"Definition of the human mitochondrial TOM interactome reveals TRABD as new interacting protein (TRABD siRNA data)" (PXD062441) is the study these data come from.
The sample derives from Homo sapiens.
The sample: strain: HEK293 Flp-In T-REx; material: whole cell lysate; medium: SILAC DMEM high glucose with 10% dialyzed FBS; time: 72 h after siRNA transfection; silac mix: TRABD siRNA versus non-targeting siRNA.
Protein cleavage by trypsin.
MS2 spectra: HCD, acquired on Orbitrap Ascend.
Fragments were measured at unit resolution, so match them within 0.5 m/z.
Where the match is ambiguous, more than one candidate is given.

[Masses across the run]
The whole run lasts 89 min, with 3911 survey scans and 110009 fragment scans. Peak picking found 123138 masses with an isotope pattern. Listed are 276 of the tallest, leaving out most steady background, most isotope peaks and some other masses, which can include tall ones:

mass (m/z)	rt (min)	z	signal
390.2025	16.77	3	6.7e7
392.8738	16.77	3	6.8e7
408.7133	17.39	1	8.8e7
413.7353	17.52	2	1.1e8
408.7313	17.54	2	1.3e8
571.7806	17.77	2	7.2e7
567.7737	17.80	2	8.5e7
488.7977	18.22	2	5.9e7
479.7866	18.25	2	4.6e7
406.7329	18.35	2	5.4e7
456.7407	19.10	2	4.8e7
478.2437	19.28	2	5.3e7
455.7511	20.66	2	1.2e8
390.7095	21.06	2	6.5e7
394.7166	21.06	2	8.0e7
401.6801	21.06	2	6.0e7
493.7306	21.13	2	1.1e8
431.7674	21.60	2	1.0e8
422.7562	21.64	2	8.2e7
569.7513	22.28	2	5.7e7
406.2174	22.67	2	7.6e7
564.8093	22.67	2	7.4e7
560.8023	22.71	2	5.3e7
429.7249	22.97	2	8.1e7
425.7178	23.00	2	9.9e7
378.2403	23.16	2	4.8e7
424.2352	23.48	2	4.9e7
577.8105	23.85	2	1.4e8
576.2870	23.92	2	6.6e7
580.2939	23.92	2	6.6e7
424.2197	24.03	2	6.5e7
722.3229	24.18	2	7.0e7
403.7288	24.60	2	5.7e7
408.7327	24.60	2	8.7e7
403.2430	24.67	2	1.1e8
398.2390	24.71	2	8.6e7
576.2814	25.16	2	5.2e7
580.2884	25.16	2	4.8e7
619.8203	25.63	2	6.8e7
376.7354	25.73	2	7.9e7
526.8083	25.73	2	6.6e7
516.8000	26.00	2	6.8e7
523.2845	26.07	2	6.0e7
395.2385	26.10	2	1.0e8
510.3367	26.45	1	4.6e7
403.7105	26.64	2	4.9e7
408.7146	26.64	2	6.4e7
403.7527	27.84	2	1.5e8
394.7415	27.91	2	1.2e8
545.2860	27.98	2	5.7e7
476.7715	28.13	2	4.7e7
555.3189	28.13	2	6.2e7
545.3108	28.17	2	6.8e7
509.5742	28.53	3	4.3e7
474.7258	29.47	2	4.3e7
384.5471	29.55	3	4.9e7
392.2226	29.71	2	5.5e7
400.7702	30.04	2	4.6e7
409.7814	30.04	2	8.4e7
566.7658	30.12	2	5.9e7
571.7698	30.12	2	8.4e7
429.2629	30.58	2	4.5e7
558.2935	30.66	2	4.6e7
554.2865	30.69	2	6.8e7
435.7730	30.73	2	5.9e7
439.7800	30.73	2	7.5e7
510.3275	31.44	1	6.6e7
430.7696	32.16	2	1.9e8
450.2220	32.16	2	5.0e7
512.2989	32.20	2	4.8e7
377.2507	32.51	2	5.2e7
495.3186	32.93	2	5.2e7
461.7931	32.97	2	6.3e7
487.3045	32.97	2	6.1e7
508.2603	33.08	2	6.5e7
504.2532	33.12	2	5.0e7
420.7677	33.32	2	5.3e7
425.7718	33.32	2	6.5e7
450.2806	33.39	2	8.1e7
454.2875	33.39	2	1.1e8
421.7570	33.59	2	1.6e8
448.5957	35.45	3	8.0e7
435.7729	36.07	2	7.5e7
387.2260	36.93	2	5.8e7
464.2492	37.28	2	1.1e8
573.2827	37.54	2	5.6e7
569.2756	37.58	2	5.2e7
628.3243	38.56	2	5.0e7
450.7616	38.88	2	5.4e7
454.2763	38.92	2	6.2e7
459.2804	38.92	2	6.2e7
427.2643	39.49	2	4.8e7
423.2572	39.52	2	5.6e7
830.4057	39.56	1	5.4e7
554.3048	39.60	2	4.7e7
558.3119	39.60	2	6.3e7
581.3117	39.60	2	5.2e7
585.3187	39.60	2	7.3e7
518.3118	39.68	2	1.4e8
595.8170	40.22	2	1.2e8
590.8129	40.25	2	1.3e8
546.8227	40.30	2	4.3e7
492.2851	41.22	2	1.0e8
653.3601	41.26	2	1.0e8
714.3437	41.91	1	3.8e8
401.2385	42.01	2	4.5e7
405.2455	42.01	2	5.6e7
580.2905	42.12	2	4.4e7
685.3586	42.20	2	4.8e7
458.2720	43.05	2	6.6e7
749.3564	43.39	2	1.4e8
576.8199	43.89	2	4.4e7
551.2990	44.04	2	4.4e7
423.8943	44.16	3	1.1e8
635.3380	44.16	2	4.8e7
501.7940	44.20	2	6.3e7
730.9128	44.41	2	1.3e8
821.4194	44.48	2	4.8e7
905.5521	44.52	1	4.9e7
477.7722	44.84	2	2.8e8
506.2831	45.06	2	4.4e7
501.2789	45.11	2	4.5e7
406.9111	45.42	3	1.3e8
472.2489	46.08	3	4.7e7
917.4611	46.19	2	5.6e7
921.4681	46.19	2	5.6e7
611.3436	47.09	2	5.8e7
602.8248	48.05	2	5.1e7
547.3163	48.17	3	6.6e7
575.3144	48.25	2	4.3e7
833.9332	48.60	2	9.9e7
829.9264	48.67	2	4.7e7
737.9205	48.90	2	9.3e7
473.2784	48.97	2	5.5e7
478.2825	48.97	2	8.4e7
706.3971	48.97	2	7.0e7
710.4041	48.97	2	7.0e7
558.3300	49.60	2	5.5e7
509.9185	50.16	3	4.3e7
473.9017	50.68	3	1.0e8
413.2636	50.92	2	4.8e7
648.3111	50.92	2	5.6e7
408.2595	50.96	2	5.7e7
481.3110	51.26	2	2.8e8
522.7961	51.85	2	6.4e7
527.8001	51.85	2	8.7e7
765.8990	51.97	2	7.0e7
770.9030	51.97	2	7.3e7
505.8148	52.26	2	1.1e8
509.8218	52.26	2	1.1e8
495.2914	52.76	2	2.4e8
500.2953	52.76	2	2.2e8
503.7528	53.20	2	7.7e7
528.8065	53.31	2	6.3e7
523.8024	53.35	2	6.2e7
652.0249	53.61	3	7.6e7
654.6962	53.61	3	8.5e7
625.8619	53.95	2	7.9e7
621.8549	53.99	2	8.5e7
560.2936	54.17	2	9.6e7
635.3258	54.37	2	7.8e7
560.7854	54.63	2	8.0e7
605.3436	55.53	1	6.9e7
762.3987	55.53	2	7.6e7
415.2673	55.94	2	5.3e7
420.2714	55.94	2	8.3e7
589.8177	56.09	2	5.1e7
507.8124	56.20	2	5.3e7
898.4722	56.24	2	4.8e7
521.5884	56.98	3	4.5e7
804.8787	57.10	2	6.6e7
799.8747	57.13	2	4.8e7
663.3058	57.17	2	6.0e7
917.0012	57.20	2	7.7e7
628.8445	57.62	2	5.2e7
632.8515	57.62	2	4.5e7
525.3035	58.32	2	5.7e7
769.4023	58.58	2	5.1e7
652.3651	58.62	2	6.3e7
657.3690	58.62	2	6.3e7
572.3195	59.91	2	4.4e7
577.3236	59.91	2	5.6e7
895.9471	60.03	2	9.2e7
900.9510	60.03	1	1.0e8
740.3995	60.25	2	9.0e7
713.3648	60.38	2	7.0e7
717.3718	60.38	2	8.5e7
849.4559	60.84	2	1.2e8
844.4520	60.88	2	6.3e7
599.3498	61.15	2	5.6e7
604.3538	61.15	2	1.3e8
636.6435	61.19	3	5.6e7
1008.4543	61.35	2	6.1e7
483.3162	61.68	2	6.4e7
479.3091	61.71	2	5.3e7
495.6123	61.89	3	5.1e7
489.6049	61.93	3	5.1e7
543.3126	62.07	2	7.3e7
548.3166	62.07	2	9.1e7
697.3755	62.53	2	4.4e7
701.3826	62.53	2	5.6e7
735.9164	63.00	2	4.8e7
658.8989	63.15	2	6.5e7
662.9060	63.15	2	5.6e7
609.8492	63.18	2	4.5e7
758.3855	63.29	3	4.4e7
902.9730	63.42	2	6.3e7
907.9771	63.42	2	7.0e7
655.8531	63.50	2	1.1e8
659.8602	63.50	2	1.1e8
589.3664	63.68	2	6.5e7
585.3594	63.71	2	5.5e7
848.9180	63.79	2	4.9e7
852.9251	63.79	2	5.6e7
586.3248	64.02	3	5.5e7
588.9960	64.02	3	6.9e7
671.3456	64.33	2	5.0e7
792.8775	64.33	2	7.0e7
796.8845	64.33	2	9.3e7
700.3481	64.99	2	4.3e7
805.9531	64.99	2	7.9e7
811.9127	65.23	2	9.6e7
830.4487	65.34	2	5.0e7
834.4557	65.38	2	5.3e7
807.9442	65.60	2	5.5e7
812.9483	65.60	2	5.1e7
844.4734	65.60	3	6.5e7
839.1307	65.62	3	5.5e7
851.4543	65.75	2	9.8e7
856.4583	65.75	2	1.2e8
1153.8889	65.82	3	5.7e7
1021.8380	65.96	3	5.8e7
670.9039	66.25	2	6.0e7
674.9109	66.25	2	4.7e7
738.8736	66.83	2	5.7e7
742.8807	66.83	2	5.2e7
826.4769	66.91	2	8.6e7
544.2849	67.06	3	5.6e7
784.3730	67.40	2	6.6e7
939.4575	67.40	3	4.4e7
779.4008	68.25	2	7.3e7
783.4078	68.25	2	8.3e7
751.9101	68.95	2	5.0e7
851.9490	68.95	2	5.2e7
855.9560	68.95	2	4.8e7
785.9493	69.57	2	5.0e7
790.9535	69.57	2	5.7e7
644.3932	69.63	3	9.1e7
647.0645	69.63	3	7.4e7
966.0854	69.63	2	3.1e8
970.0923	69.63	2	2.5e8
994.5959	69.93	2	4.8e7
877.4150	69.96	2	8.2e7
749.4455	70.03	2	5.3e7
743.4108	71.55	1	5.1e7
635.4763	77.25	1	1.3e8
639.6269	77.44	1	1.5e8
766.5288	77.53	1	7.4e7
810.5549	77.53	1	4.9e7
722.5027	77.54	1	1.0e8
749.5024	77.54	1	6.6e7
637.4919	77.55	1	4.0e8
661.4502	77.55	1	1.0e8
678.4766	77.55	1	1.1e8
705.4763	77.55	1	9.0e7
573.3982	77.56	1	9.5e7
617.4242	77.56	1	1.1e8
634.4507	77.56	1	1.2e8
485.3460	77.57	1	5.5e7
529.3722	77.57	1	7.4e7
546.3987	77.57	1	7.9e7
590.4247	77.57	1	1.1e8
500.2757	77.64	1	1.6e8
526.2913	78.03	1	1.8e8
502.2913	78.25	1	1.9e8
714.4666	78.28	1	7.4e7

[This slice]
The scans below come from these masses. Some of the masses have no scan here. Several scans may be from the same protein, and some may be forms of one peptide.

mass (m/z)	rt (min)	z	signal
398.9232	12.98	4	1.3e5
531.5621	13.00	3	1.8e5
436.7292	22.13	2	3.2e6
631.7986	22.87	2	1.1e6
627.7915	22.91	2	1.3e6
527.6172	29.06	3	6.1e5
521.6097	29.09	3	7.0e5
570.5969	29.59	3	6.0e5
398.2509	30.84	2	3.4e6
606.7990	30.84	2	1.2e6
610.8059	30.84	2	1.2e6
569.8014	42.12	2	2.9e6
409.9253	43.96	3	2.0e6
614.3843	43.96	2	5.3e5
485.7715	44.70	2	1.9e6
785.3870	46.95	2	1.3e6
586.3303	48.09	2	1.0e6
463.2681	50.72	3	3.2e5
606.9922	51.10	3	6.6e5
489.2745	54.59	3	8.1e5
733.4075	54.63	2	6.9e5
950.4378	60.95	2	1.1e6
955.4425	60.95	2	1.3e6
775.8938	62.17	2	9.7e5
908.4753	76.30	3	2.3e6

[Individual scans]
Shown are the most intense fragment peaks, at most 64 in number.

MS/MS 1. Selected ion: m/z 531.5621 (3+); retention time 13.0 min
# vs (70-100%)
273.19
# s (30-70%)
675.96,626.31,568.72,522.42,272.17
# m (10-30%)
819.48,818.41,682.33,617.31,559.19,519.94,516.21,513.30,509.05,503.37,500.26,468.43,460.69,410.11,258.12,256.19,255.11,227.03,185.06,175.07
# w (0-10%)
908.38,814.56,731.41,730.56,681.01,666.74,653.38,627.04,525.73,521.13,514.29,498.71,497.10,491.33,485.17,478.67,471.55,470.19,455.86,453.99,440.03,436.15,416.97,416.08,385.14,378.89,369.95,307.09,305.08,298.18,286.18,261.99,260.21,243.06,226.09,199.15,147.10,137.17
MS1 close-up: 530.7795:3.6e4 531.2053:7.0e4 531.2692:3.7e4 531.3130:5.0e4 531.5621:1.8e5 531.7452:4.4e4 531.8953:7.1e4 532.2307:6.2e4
ID: NQVDSETHC[Carbamidomethyl]HAER[Label:13C(6)15N(4)]
Est. probability: 99%
From: DNA dC->dU-editing enzyme APOBEC-3C (APOBEC3C, Q9NRW3)
Assigned peaks: 185.06 y1, 226.09 b2-17, 243.06 b2, 261.99 y4^2+, 385.14 y3, 410.11 y6^2+, 460.69 y7^2+, 522.42 y4, 568.72 y9^2+, 626.31 y10^2+, 675.96 y11^2+, 682.33 y5

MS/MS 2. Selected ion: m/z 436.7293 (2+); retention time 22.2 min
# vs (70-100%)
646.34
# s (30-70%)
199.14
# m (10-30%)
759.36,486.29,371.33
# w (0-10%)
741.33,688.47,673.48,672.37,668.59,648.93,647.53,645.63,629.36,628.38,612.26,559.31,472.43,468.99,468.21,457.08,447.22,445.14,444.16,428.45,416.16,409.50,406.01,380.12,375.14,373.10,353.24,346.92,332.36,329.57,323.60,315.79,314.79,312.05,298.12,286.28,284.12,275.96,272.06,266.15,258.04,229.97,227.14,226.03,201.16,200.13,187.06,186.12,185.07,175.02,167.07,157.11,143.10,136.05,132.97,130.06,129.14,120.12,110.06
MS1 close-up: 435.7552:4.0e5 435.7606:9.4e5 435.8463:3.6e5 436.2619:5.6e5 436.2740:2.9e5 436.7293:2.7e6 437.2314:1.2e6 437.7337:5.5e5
ID: LIC[Carbamidomethyl]DVSR[Label:13C(6)15N(4)]
Est. probability: 99%
From: Arginine--tRNA ligase, cytoplasmic (RARS1, P54136)
Assigned peaks: 167.07 y1-18, 185.07 y1, 199.14 a2, 227.14 b2, 272.06 y2, 353.24 y3-18, 371.33 y3, 380.12 y6^2+, 486.29 y4, 628.38 y5-18, 646.34 y5, 647.53 y5 13C, 688.47 b6, 741.33 y6-18, 759.36 y6

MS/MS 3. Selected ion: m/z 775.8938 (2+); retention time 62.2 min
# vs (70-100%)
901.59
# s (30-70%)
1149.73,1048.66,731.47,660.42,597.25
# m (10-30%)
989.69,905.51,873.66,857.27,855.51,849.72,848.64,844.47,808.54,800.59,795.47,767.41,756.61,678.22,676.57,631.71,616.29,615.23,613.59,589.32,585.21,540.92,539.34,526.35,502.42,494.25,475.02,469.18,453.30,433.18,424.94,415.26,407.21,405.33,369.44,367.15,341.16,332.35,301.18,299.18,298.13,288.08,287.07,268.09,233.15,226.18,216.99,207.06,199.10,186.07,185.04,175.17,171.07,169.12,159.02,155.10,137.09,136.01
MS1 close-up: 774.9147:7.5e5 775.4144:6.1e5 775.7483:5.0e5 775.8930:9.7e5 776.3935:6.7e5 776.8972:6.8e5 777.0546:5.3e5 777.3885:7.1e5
ID: ANDTTFGLAAGVFTR[Label:13C(6)15N(4)]
Est. probability: 99%
From: 4-trimethylaminobutyraldehyde dehydrogenase (ALDH9A1, P49189)
Assigned peaks: 169.12 b2-17, 185.04 y1, 301.18 b3, 415.26 y3-18, 433.18 y3, 589.32 y5, 660.42 y6, 731.47 y7, 844.47 y8, 901.59 y9, 1048.66 y10, 1149.73 y11

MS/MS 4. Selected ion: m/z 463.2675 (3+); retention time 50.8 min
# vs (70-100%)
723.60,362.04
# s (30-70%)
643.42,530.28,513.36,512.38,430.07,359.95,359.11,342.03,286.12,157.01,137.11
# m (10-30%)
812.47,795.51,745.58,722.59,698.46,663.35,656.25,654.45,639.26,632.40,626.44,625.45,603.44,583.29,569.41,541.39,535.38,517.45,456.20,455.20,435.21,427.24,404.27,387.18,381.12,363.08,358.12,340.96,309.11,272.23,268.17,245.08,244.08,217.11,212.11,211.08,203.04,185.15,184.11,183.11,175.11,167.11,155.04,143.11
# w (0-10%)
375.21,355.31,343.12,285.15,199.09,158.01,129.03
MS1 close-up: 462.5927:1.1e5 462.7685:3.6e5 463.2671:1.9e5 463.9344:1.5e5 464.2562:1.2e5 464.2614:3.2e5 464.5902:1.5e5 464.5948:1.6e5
ID: IK[Label:13C(6)15N(2)]IGDPLLEDTR[Label:13C(6)15N(4)]
Est. probability: 99%
From: 4-trimethylaminobutyraldehyde dehydrogenase (ALDH9A1, P49189)
Assigned peaks: 167.11 y1-18, 185.15 y1, 268.17 b5^2+ or y2-18, 286.12 y2, 427.24 y7^2+, 430.07 b8^2+, 530.28 y4, 535.38 b5, 632.40 b6, 643.42 y5, 745.58 b7

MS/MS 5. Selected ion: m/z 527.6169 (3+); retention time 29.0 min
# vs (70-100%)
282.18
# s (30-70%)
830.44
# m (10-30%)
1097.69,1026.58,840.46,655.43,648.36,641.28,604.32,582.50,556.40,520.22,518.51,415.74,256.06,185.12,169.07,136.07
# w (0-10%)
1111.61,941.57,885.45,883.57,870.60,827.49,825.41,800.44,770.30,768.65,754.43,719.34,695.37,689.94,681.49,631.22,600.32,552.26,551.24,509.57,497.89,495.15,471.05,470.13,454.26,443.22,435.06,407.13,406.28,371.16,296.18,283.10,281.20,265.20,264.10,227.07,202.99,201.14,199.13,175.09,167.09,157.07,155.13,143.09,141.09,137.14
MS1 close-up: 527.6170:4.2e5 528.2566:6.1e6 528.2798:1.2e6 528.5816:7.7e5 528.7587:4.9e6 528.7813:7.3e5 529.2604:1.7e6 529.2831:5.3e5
ID: TTAPVPEPTK[Label:13C(6)15N(2)]PGDPR[Label:13C(6)15N(4)]
Est. probability: 99%
From: Zinc finger CCCH domain-containing protein 18 (ZC3H18, Q86VM9)
Assigned peaks: 167.09 y1-18, 175.09 a2, 185.12 y1, 199.13 y3^2+, 202.99 b2, 256.06 b3-18, 265.20 y2-17, 282.18 y2, 371.16 b4, 443.22 y8^2+, 454.26 y4, 470.13 b5, 551.24 y5, 556.40 y10^2+, 641.28 b13-18^2+, 885.45 y8, 1111.61 y10

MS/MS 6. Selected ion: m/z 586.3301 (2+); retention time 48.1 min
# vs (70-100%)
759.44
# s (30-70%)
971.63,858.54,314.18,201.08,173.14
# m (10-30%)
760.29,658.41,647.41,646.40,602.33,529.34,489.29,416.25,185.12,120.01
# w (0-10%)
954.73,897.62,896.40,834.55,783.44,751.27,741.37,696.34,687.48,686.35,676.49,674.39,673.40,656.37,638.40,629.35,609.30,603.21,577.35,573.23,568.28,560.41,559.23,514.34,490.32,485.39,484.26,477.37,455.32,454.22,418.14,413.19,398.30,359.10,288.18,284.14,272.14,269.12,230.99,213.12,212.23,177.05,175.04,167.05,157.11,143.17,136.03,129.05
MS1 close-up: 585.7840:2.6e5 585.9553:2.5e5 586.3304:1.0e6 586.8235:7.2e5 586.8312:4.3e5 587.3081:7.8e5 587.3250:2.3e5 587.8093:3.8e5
ID: SLLVTELGSSR[Label:13C(6)15N(4)]
Est. probability: 99%
From: Inositol monophosphatase 1 (IMPA1, P29218)
Assigned peaks: 173.14 a2, 185.12 y1, 201.08 b2, 272.14 y2, 314.18 b3, 359.10 y3, 398.30 y4-18, 416.25 y4, 514.34 b5, 529.34 y5, 658.41 y6, 741.37 y7-18, 759.44 y7, 760.29 y7 13C, 858.54 y8, 971.63 y9

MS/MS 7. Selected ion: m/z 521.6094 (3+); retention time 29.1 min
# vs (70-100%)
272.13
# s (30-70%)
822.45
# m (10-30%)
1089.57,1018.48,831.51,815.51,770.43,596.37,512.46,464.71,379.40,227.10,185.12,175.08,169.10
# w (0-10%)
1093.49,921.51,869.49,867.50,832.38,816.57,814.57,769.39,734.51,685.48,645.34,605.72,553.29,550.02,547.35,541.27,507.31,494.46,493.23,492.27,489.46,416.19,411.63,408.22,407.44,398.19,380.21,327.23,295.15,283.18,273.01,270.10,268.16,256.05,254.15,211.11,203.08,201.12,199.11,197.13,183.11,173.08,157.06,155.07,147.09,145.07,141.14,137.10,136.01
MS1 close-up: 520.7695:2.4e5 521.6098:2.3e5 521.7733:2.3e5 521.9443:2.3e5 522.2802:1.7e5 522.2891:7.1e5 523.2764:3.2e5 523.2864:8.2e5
Against scan 5, this peptide measures about 18.02 Da lighter. Recurring here: that scan's b2. Moved by the same mass, divided by the ion's charge: scan 5's y8 to 867.50, y10 to 1093.49, y10^2+ to 547.35.
ID: TTAPVPEPTKPGDPR
Est. probability: 99%
From: Zinc finger CCCH domain-containing protein 18 (ZC3H18, Q86VM9)
Assigned peaks: 157.06 y1-18, 175.08 y1, 185.12 b2-18, 203.08 b2, 254.15 y2-18, 256.05 b3-18, 272.13 y2, 541.27 y5, 547.35 y10^2+, 645.34 y12^2+, 770.43 y7, 867.50 y8, 1093.49 y10

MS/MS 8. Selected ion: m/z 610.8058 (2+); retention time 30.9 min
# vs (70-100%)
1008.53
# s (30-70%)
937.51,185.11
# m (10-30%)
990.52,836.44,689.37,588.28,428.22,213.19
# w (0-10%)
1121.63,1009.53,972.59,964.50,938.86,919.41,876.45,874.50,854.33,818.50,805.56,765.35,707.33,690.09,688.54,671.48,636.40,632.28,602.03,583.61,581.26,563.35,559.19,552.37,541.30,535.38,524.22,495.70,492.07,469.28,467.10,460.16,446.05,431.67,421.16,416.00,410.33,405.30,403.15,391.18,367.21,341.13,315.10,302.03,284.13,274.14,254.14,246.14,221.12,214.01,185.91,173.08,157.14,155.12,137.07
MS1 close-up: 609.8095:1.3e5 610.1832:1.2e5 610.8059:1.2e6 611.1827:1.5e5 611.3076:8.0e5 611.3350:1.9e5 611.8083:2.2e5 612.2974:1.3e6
ID: VIATFTC[Carbamidomethyl]SGEK[Label:13C(6)15N(2)]
Est. probability: 99%
From: 4-trimethylaminobutyraldehyde dehydrogenase (ALDH9A1, P49189)
Assigned peaks: 137.07 y1-18, 155.12 y1, 185.11 a2, 213.19 b2, 341.13 y3, 367.21 b4-18, 428.22 y4, 552.37 y10-18^2+, 588.28 y5, 602.03 prec-18^2+, 671.48 y6-18, 689.37 y6, 818.50 y7-18, 836.44 y7, 937.51 y8 or b9, 990.52 y9-18, 1008.53 y9, 1009.53 y9 13C, 1121.63 y10

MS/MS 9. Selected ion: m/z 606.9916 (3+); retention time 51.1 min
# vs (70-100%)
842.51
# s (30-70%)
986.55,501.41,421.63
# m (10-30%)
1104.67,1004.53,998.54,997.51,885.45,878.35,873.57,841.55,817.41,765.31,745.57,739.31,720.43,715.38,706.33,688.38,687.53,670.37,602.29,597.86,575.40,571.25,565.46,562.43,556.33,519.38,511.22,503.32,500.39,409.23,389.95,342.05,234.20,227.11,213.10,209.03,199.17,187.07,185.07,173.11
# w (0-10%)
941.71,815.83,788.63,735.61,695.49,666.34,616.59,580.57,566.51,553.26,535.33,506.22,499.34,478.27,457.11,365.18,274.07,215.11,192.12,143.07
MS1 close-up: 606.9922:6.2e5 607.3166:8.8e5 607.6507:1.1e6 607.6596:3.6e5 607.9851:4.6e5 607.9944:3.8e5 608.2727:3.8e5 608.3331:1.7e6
ID: VLC[Carbamidomethyl]GGDIYVPEDPK[Label:13C(6)15N(2)]LK[Label:13C(6)15N(2)]
Est. probability: 99%
From: 4-trimethylaminobutyraldehyde dehydrogenase (ALDH9A1, P49189)
Assigned peaks: 213.10 b2, 421.63 y7^2+, 501.41 y4, 602.29 b6, 695.49 y12^2+, 715.38 b7, 745.57 y6, 842.51 y7, 878.35 b8, 941.71 y8, 1104.67 y9

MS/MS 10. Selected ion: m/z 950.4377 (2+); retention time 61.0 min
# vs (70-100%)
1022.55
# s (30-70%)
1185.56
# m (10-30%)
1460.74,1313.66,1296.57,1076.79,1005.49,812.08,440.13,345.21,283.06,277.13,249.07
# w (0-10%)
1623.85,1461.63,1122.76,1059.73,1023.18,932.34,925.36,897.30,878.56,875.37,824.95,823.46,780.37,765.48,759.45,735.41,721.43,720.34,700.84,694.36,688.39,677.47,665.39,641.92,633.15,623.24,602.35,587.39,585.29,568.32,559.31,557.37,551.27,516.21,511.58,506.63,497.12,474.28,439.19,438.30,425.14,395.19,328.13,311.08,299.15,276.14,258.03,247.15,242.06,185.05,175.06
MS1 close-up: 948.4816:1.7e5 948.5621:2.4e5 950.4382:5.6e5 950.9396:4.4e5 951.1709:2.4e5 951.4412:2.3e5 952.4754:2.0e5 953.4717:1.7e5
ID: LYYFQYPC[Carbamidomethyl]YQEGLR
Est. probability: 99%
From: DNA dC->dU-editing enzyme APOBEC-3C (APOBEC3C, Q9NRW3)
Assigned peaks: 175.06 y1, 249.07 a2, 277.13 b2, 328.13 y3-17, 345.21 y3, 440.13 b3, 474.28 y4, 511.58 y8^2+, 559.31 a4, 585.29 y5-17, 587.39 b4, 602.35 y5, 765.48 y6, 878.56 b6, 925.36 y7, 1005.49 y8-17, 1022.55 y8, 1185.56 y9, 1296.57 y10-17, 1313.66 y10, 1460.74 y11, 1461.63 y11 13C, 1623.85 y12

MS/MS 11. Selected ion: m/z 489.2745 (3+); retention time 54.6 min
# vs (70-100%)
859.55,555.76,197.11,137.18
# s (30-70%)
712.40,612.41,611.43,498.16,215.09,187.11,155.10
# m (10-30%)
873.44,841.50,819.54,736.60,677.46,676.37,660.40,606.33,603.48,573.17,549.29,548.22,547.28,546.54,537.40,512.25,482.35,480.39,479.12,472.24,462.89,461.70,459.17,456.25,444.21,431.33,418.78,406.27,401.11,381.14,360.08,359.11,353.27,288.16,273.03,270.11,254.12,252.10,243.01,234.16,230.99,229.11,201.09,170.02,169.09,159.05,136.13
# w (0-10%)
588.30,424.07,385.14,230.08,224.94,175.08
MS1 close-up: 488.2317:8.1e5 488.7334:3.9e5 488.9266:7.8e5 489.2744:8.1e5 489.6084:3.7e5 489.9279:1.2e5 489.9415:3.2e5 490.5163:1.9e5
ID: EILDK[Label:13C(6)15N(2)]FTEEVVK[Label:13C(6)15N(2)]
Est. probability: 99%
From: 4-trimethylaminobutyraldehyde dehydrogenase (ALDH9A1, P49189)
Assigned peaks: 137.18 y1-18, 155.10 y1, 215.09 a2, 254.12 y2, 353.27 y3, 482.35 y4, 498.16 y8^2+, 555.76 y9^2+, 611.43 y5, 612.41 y10^2+, 712.40 y6, 859.55 y7

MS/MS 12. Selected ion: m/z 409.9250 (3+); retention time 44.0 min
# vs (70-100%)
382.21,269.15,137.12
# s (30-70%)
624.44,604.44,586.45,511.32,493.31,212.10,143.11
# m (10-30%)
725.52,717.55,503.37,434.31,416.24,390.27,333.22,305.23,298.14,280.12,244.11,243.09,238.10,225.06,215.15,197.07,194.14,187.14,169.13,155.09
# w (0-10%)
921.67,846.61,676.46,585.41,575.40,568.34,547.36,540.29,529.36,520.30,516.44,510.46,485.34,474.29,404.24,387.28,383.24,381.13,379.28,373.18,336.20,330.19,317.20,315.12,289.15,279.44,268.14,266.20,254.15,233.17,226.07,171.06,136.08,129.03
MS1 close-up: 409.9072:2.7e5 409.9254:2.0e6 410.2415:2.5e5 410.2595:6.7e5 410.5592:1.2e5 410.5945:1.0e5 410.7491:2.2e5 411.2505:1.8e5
ID: GIK[Label:13C(6)15N(2)]PVTLELGGK[Label:13C(6)15N(2)]
Est. probability: 99%
From: 4-trimethylaminobutyraldehyde dehydrogenase (ALDH9A1, P49189)
Assigned peaks: 137.12 y1-18, 143.11 a2, 155.09 y1, 171.06 b2, 194.14 y2-18, 212.10 y2, 269.15 y3, 289.15 b3-18, 382.21 y4, 383.24 y4 13C, 387.28 b4-17, 404.24 b4, 485.34 b5-18, 493.31 y5-18, 503.37 b5, 511.32 y5, 520.30 y10-18^2+, 529.36 y10^2+, 604.44 b6, 624.44 y6, 717.55 b7, 725.52 y7, 846.61 b8, 921.67 y9

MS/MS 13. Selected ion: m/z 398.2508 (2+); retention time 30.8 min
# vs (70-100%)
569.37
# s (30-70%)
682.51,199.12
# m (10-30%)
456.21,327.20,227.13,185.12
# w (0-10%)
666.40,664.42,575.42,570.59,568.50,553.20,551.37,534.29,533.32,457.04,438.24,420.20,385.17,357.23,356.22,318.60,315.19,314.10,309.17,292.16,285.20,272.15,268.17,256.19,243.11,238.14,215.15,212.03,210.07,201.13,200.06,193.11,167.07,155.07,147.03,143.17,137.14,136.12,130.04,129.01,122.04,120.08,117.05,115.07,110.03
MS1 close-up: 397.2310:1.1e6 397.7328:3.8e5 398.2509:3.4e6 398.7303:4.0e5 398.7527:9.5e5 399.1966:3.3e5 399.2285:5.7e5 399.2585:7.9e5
ID: ILLEAAR[Label:13C(6)15N(4)]
Est. probability: 65%
Next best: ILIEAAR[Label:13C(6)15N(4)] [30%]
From: 4-trimethylaminobutyraldehyde dehydrogenase (ALDH9A1, P49189) (or a close relative)
Assigned peaks, assuming the first: 167.07 y1-18, 185.12 y1, 199.12 a2, 227.13 b2, 238.14 y2-18, 256.19 y2, 285.20 y5^2+, 309.17 y3-18, 327.20 y3, 438.24 y4-18, 456.21 y4, 457.04 y4 13C, 551.37 y5-18, 569.37 y5, 664.42 y6-18, 682.51 y6

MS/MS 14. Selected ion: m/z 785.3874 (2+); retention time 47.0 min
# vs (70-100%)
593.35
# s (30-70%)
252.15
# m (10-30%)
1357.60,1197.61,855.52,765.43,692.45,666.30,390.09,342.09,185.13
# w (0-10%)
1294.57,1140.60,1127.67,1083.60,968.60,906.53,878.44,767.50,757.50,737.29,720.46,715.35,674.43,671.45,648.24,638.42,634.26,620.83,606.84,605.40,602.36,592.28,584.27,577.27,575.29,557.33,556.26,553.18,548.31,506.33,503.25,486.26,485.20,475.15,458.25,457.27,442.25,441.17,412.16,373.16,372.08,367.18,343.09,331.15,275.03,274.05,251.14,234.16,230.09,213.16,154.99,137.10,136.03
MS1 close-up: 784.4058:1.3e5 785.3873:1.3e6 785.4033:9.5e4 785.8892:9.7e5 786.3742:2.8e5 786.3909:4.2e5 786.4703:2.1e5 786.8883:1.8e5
Against scan 9, the neutral mass is about 249.19 Da lighter. Recurring here: scan 9's b2, b6, b7 and b8. Moved by the same mass: that scan's y4 to 252.15 (y2 here), y7 to 593.35 (y5 here), y8 to 692.45 (y6 here), y9 to 855.52 (y7 here).
ID: VLC[Carbamidomethyl]GGDIYVPEDPK[Label:13C(6)15N(2)]
Est. probability: 99%
From: 4-trimethylaminobutyraldehyde dehydrogenase (ALDH9A1, P49189)
Assigned peaks: 136.03 immonium Y, 137.10 y1-18, 185.13 a2, 213.16 b2, 234.16 y2-18, 252.15 y2, 367.18 y3, 373.16 b3, 412.16 b4-18, 575.29 y5-18, 584.27 b6-18, 593.35 y5, 602.36 b6, 674.43 y6-18, 692.45 y6, 715.35 b7, 855.52 y7, 878.44 b8, 968.60 y8, 1083.60 y9, 1140.60 y10, 1197.61 y11, 1357.60 y12

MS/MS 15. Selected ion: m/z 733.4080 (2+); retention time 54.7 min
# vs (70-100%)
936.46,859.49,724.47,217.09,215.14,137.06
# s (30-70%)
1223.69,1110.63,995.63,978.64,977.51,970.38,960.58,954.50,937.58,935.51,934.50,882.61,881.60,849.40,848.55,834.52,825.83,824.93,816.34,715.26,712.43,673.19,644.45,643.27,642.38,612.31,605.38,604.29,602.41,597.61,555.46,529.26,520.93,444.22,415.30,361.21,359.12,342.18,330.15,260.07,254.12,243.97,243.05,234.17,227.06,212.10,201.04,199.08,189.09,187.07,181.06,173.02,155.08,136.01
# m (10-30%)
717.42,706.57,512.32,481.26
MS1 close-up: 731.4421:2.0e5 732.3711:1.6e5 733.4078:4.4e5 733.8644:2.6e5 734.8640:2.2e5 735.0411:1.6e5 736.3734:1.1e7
The same neutral mass as scan 11, at another charge and at about the same time. Shared peaks include scan 11's y1, y2, y6 and y7.
ID: EILDK[Label:13C(6)15N(2)]FTEEVVK[Label:13C(6)15N(2)]
Est. probability: 99%
From: 4-trimethylaminobutyraldehyde dehydrogenase (ALDH9A1, P49189)
Assigned peaks: 155.08 y1, 215.14 a2, 243.05 b2, 254.12 y2, 712.43 y6, 724.47 prec-18^2+, 859.49 y7, 995.63 y8, 1110.63 y9, 1223.69 y10

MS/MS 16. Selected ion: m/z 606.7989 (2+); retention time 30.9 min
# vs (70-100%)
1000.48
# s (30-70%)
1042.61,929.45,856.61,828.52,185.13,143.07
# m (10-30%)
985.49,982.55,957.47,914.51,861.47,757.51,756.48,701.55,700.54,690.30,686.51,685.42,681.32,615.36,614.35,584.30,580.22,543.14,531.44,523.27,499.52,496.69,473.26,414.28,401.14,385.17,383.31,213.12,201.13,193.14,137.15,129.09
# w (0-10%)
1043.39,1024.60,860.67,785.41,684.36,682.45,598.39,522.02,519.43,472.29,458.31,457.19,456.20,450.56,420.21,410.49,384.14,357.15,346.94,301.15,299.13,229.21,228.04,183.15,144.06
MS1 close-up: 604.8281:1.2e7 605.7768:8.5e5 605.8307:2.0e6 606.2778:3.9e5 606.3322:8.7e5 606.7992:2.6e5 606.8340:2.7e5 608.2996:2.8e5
Relative to scan 8, this peptide measures about 8.01 Da lighter. The peaks in common include scan 8's b2. Moved by the same mass: that scan's y4 to 420.21, y5 to 580.22, y6 to 681.32, y7 to 828.52, y9 to 1000.48.
ID: VIATFTC[Carbamidomethyl]SGEK
Est. probability: 99%
From: 4-trimethylaminobutyraldehyde dehydrogenase (ALDH9A1, P49189)
Assigned peaks: 129.09 y1-18, 185.13 a2, 213.12 b2, 385.17 b4, 420.21 y4, 580.22 y5, 615.36 b6-18, 681.32 y6, 682.45 y6 13C, 828.52 y7, 929.45 y8, 1000.48 y9

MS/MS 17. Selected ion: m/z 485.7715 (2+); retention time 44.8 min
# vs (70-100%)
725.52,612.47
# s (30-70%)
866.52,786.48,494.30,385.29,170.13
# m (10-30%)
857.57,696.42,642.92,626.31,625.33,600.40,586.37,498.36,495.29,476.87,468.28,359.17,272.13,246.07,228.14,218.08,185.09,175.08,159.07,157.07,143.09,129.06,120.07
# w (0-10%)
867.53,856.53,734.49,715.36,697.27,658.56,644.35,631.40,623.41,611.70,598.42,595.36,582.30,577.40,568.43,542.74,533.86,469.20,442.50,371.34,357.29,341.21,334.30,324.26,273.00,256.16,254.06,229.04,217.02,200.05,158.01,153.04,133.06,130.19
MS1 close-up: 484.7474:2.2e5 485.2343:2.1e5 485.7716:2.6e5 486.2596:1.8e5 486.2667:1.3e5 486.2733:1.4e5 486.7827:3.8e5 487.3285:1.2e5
ID: NMINIISR[Label:13C(6)15N(4)]
Est. probability: 99%
From: Arginine--tRNA ligase, cytoplasmic (RARS1, P54136)
Assigned peaks: 185.09 y1, 218.08 a2, 228.14 b2-18, 246.07 b2, 272.13 y2, 341.21 b3-18, 359.17 b3, 385.29 y3, 476.87 prec-18^2+, 498.36 y4, 568.43 b5-18, 586.37 b5, 595.36 y5-17, 612.47 y5, 725.52 y6, 786.48 b7, 856.53 y7

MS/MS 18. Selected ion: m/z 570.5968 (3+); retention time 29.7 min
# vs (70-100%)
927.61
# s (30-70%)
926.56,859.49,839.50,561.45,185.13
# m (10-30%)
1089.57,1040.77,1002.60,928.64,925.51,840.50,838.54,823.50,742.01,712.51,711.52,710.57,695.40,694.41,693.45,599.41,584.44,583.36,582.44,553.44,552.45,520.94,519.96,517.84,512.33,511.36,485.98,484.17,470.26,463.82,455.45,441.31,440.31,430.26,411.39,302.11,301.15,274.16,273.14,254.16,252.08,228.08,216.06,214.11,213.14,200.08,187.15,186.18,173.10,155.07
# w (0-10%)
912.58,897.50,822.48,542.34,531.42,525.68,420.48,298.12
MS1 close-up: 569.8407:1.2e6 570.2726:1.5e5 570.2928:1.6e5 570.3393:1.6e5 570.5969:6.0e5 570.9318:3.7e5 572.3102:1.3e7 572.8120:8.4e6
ID: VQYTETEPYHNYR[Label:13C(6)15N(4)]
Est. probability: 35%
From: Zinc finger CCCH domain-containing protein 18 (ZC3H18, Q86VM9), if the peptide is right
Assigned peaks: 185.13 y1, 228.08 b2, 430.26 y6^2+, 599.41 y4, 742.01 y11^2+, 859.49 y6, 1089.57 y8

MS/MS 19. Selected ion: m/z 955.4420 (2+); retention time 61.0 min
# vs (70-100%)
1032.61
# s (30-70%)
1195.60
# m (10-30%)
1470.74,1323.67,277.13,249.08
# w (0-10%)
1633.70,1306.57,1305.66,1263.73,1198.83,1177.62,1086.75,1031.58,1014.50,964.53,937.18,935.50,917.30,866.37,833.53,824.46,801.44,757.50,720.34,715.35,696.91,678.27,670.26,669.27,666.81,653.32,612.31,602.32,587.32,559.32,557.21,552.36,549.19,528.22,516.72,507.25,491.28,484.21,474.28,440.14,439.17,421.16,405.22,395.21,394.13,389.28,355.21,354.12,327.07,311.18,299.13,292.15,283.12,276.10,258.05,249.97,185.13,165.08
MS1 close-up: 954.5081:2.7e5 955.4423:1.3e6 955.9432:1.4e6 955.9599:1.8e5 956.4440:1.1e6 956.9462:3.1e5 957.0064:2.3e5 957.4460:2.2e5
Relative to scan 10, the neutral mass is about 10.01 Da heavier. Shared peaks include scan 10's b2, b3 and b4. Moved by the same mass: scan 10's y1 to 185.13, y3 to 355.21, y4 to 484.21, y5 to 612.31, y7 to 935.50.
ID: LYYFQYPC[Carbamidomethyl]YQEGLR[Label:13C(6)15N(4)]
Est. probability: 99%
From: DNA dC->dU-editing enzyme APOBEC-3C (APOBEC3C, Q9NRW3)
Assigned peaks: 185.13 y1, 249.08 a2, 277.13 b2, 355.21 y3, 440.14 b3, 484.21 y4, 516.72 y8^2+, 559.32 a4, 587.32 b4, 612.31 y5, 715.35 b5, 935.50 y7, 1014.50 y8-18, 1032.61 y8, 1177.62 y9-18, 1195.60 y9, 1305.66 y10-18, 1306.57 y10-17, 1323.67 y10, 1470.74 y11, 1633.70 y12

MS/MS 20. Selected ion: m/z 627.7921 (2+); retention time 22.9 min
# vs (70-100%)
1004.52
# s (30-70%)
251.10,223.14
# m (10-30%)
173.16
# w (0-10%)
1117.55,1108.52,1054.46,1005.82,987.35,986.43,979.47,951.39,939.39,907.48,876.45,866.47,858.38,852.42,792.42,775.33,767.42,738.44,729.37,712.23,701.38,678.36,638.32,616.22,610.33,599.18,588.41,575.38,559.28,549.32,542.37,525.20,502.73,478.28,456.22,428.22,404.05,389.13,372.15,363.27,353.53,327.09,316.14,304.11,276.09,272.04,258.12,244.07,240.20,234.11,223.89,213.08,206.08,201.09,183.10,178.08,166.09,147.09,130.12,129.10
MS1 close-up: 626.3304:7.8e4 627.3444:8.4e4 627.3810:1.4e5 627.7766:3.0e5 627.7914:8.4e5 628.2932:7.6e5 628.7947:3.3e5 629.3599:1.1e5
ID: HLPDNEC[Carbamidomethyl]IEK
Est. probability: 99%
From: Arginine--tRNA ligase, cytoplasmic (RARS1, P54136)
Assigned peaks: 223.14 a2, 251.10 b2, 276.09 y2, 502.73 y8^2+, 549.32 y4, 775.33 y6-17, 792.42 y6, 866.47 b7, 907.48 y7, 986.43 y8-18, 987.35 y8-18 13C, 1004.52 y8, 1117.55 y9

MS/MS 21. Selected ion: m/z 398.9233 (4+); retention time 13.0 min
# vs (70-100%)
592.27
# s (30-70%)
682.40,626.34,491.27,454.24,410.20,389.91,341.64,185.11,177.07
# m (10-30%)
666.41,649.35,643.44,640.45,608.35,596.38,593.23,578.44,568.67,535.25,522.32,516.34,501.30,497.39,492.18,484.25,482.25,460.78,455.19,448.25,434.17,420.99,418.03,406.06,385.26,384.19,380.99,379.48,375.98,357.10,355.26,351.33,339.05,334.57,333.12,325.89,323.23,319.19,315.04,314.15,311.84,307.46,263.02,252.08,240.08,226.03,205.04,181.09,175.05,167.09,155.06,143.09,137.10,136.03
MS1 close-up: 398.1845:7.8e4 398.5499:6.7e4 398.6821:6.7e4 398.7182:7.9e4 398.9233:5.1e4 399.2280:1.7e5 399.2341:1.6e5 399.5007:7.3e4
Same neutral mass as scan 1, at another charge and at about the same time. Recurring here: that scan's y1, y3, y4, y5, y6^2+, y7^2+ and y10^2+.
ID: NQVDSETHC[Carbamidomethyl]HAER[Label:13C(6)15N(4)]
Est. probability: 99%
From: DNA dC->dU-editing enzyme APOBEC-3C (APOBEC3C, Q9NRW3)
Assigned peaks: 185.11 y1, 314.15 y2 or a3, 341.64 y5^2+, 385.26 y3, 410.20 y6^2+, 460.78 y7^2+, 522.32 y4, 626.34 y10^2+, 640.45 b11^2+, 682.40 y5

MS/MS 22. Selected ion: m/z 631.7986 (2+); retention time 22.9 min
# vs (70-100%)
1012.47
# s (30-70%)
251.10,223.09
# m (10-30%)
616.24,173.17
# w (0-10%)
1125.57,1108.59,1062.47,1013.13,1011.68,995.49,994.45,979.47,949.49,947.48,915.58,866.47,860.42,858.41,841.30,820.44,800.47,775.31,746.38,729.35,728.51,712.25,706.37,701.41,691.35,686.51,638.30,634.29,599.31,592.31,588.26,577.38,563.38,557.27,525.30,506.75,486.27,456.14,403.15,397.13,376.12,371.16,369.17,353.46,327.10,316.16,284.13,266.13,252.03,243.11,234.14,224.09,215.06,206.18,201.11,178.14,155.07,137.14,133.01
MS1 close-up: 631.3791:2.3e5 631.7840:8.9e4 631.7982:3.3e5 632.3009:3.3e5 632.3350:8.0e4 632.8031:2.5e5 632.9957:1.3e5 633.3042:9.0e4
Compared with scan 20, the neutral mass is about 8.01 Da heavier. Recurring here: scan 20's b2 and b7. Moved by the same mass: scan 20's y2 to 284.13, y4 to 557.27, y6 to 800.47, y8 to 1012.47, y9 to 1125.57.
ID: HLPDNEC[Carbamidomethyl]IEK[Label:13C(6)15N(2)]
Est. probability: 99%
From: Arginine--tRNA ligase, cytoplasmic (RARS1, P54136)
Assigned peaks: 137.14 y1-18, 155.07 y1, 223.09 a2, 251.10 b2, 266.13 y2-18, 284.13 y2, 557.27 y4, 563.38 y9^2+, 577.38 b5, 706.37 b6, 800.47 y6, 866.47 b7, 979.47 b8, 994.45 y8-18, 1012.47 y8, 1125.57 y9

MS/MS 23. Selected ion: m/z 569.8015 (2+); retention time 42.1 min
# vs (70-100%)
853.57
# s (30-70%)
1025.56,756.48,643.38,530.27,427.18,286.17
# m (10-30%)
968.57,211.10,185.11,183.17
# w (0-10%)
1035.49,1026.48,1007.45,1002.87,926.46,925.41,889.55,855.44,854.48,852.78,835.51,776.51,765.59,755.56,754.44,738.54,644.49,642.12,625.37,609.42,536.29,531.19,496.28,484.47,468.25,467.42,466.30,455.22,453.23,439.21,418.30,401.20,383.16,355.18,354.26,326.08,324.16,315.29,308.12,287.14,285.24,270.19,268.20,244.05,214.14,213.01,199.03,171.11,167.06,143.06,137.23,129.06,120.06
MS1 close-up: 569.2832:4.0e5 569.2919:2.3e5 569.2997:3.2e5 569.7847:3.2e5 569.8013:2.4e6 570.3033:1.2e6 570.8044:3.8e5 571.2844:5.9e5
Relative to scan 4, this peptide measures about 249.19 Da lighter. Shared peaks include scan 4's y1, y4, y5 and y7^2+. Moved by the same mass: that scan's b7 to 496.28 (b5 here).
ID: IGDPLLEDTR[Label:13C(6)15N(4)]
Est. probability: 99%
From: 4-trimethylaminobutyraldehyde dehydrogenase (ALDH9A1, P49189)
Assigned peaks: 143.06 a2, 167.06 y1-18, 171.11 b2, 185.11 y1, 286.17 y2 or b3, 401.20 y3, 427.18 y7^2+, 496.28 b5, 530.27 y4, 531.19 y4 13C, 609.42 b6, 625.37 y5-18, 643.38 y5, 644.49 y5 13C, 756.48 y6, 853.57 y7, 854.48 y7 13C, 926.46 a9, 968.57 y8, 1007.45 y9-18, 1025.56 y9, 1026.48 y9 13C

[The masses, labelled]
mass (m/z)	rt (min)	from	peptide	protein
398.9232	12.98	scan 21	NQVDSETHC[Carbamidomethyl]HAER[Label:13C(6)15N(4)]	APOBEC3C
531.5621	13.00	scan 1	NQVDSETHC[Carbamidomethyl]HAER[Label:13C(6)15N(4)]	APOBEC3C
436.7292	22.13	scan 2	LIC[Carbamidomethyl]DVSR[Label:13C(6)15N(4)]	RARS1
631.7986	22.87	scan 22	HLPDNEC[Carbamidomethyl]IEK[Label:13C(6)15N(2)]	RARS1
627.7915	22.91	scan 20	HLPDNEC[Carbamidomethyl]IEK	RARS1
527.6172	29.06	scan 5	TTAPVPEPTK[Label:13C(6)15N(2)]PGDPR[Label:13C(6)15N(4)]	ZC3H18
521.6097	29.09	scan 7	TTAPVPEPTKPGDPR	ZC3H18
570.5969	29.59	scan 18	VQYTETEPYHNYR[Label:13C(6)15N(4)] (only a guess)	ZC3H18, if the peptide is right
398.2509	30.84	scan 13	ILLEAAR[Label:13C(6)15N(4)] (I or L uncertain)	ALDH9A1 (or a close relative)
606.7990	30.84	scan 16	VIATFTC[Carbamidomethyl]SGEK	ALDH9A1
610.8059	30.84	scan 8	VIATFTC[Carbamidomethyl]SGEK[Label:13C(6)15N(2)]	ALDH9A1
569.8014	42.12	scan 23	IGDPLLEDTR[Label:13C(6)15N(4)]	ALDH9A1
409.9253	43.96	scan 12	GIK[Label:13C(6)15N(2)]PVTLELGGK[Label:13C(6)15N(2)]	ALDH9A1
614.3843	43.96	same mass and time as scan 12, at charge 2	GIK[Label:13C(6)15N(2)]PVTLELGGK[Label:13C(6)15N(2)]	ALDH9A1
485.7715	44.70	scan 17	NMINIISR[Label:13C(6)15N(4)]	RARS1
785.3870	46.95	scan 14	VLC[Carbamidomethyl]GGDIYVPEDPK[Label:13C(6)15N(2)]	ALDH9A1
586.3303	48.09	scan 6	SLLVTELGSSR[Label:13C(6)15N(4)]	IMPA1
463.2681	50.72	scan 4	IK[Label:13C(6)15N(2)]IGDPLLEDTR[Label:13C(6)15N(4)]	ALDH9A1
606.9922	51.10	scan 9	VLC[Carbamidomethyl]GGDIYVPEDPK[Label:13C(6)15N(2)]LK[Label:13C(6)15N(2)]	ALDH9A1
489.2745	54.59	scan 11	EILDK[Label:13C(6)15N(2)]FTEEVVK[Label:13C(6)15N(2)]	ALDH9A1
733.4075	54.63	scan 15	EILDK[Label:13C(6)15N(2)]FTEEVVK[Label:13C(6)15N(2)]	ALDH9A1
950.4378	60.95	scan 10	LYYFQYPC[Carbamidomethyl]YQEGLR	APOBEC3C
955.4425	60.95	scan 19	LYYFQYPC[Carbamidomethyl]YQEGLR[Label:13C(6)15N(4)]	APOBEC3C
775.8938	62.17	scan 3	ANDTTFGLAAGVFTR[Label:13C(6)15N(4)]	ALDH9A1
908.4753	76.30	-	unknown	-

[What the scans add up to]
- Scans 1, 10, 19 and 21: 2 peptides of DNA dC->dU-editing enzyme APOBEC-3C (APOBEC3C, Q9NRW3). These scans cover residues 57-69 and 123-136 of its 190 residues.
- Scans 2, 17, 20 and 22: 3 peptides of Arginine--tRNA ligase, cytoplasmic (RARS1, P54136). These scans cover residues 72-79, 144-153 and 310-316 of its 660 residues.
- Scans 3, 4, 8, 9, 11, 12, 13, 14, 15, 16 and 23: 9 peptides of 4-trimethylaminobutyraldehyde dehydrogenase (ALDH9A1, P49189). These scans cover residues 39-49, 76-82, 247-258, 299-310, 315-326, 353-368 and 412-426 of its 494 residues. 1 of the peptides could also come from a close relative.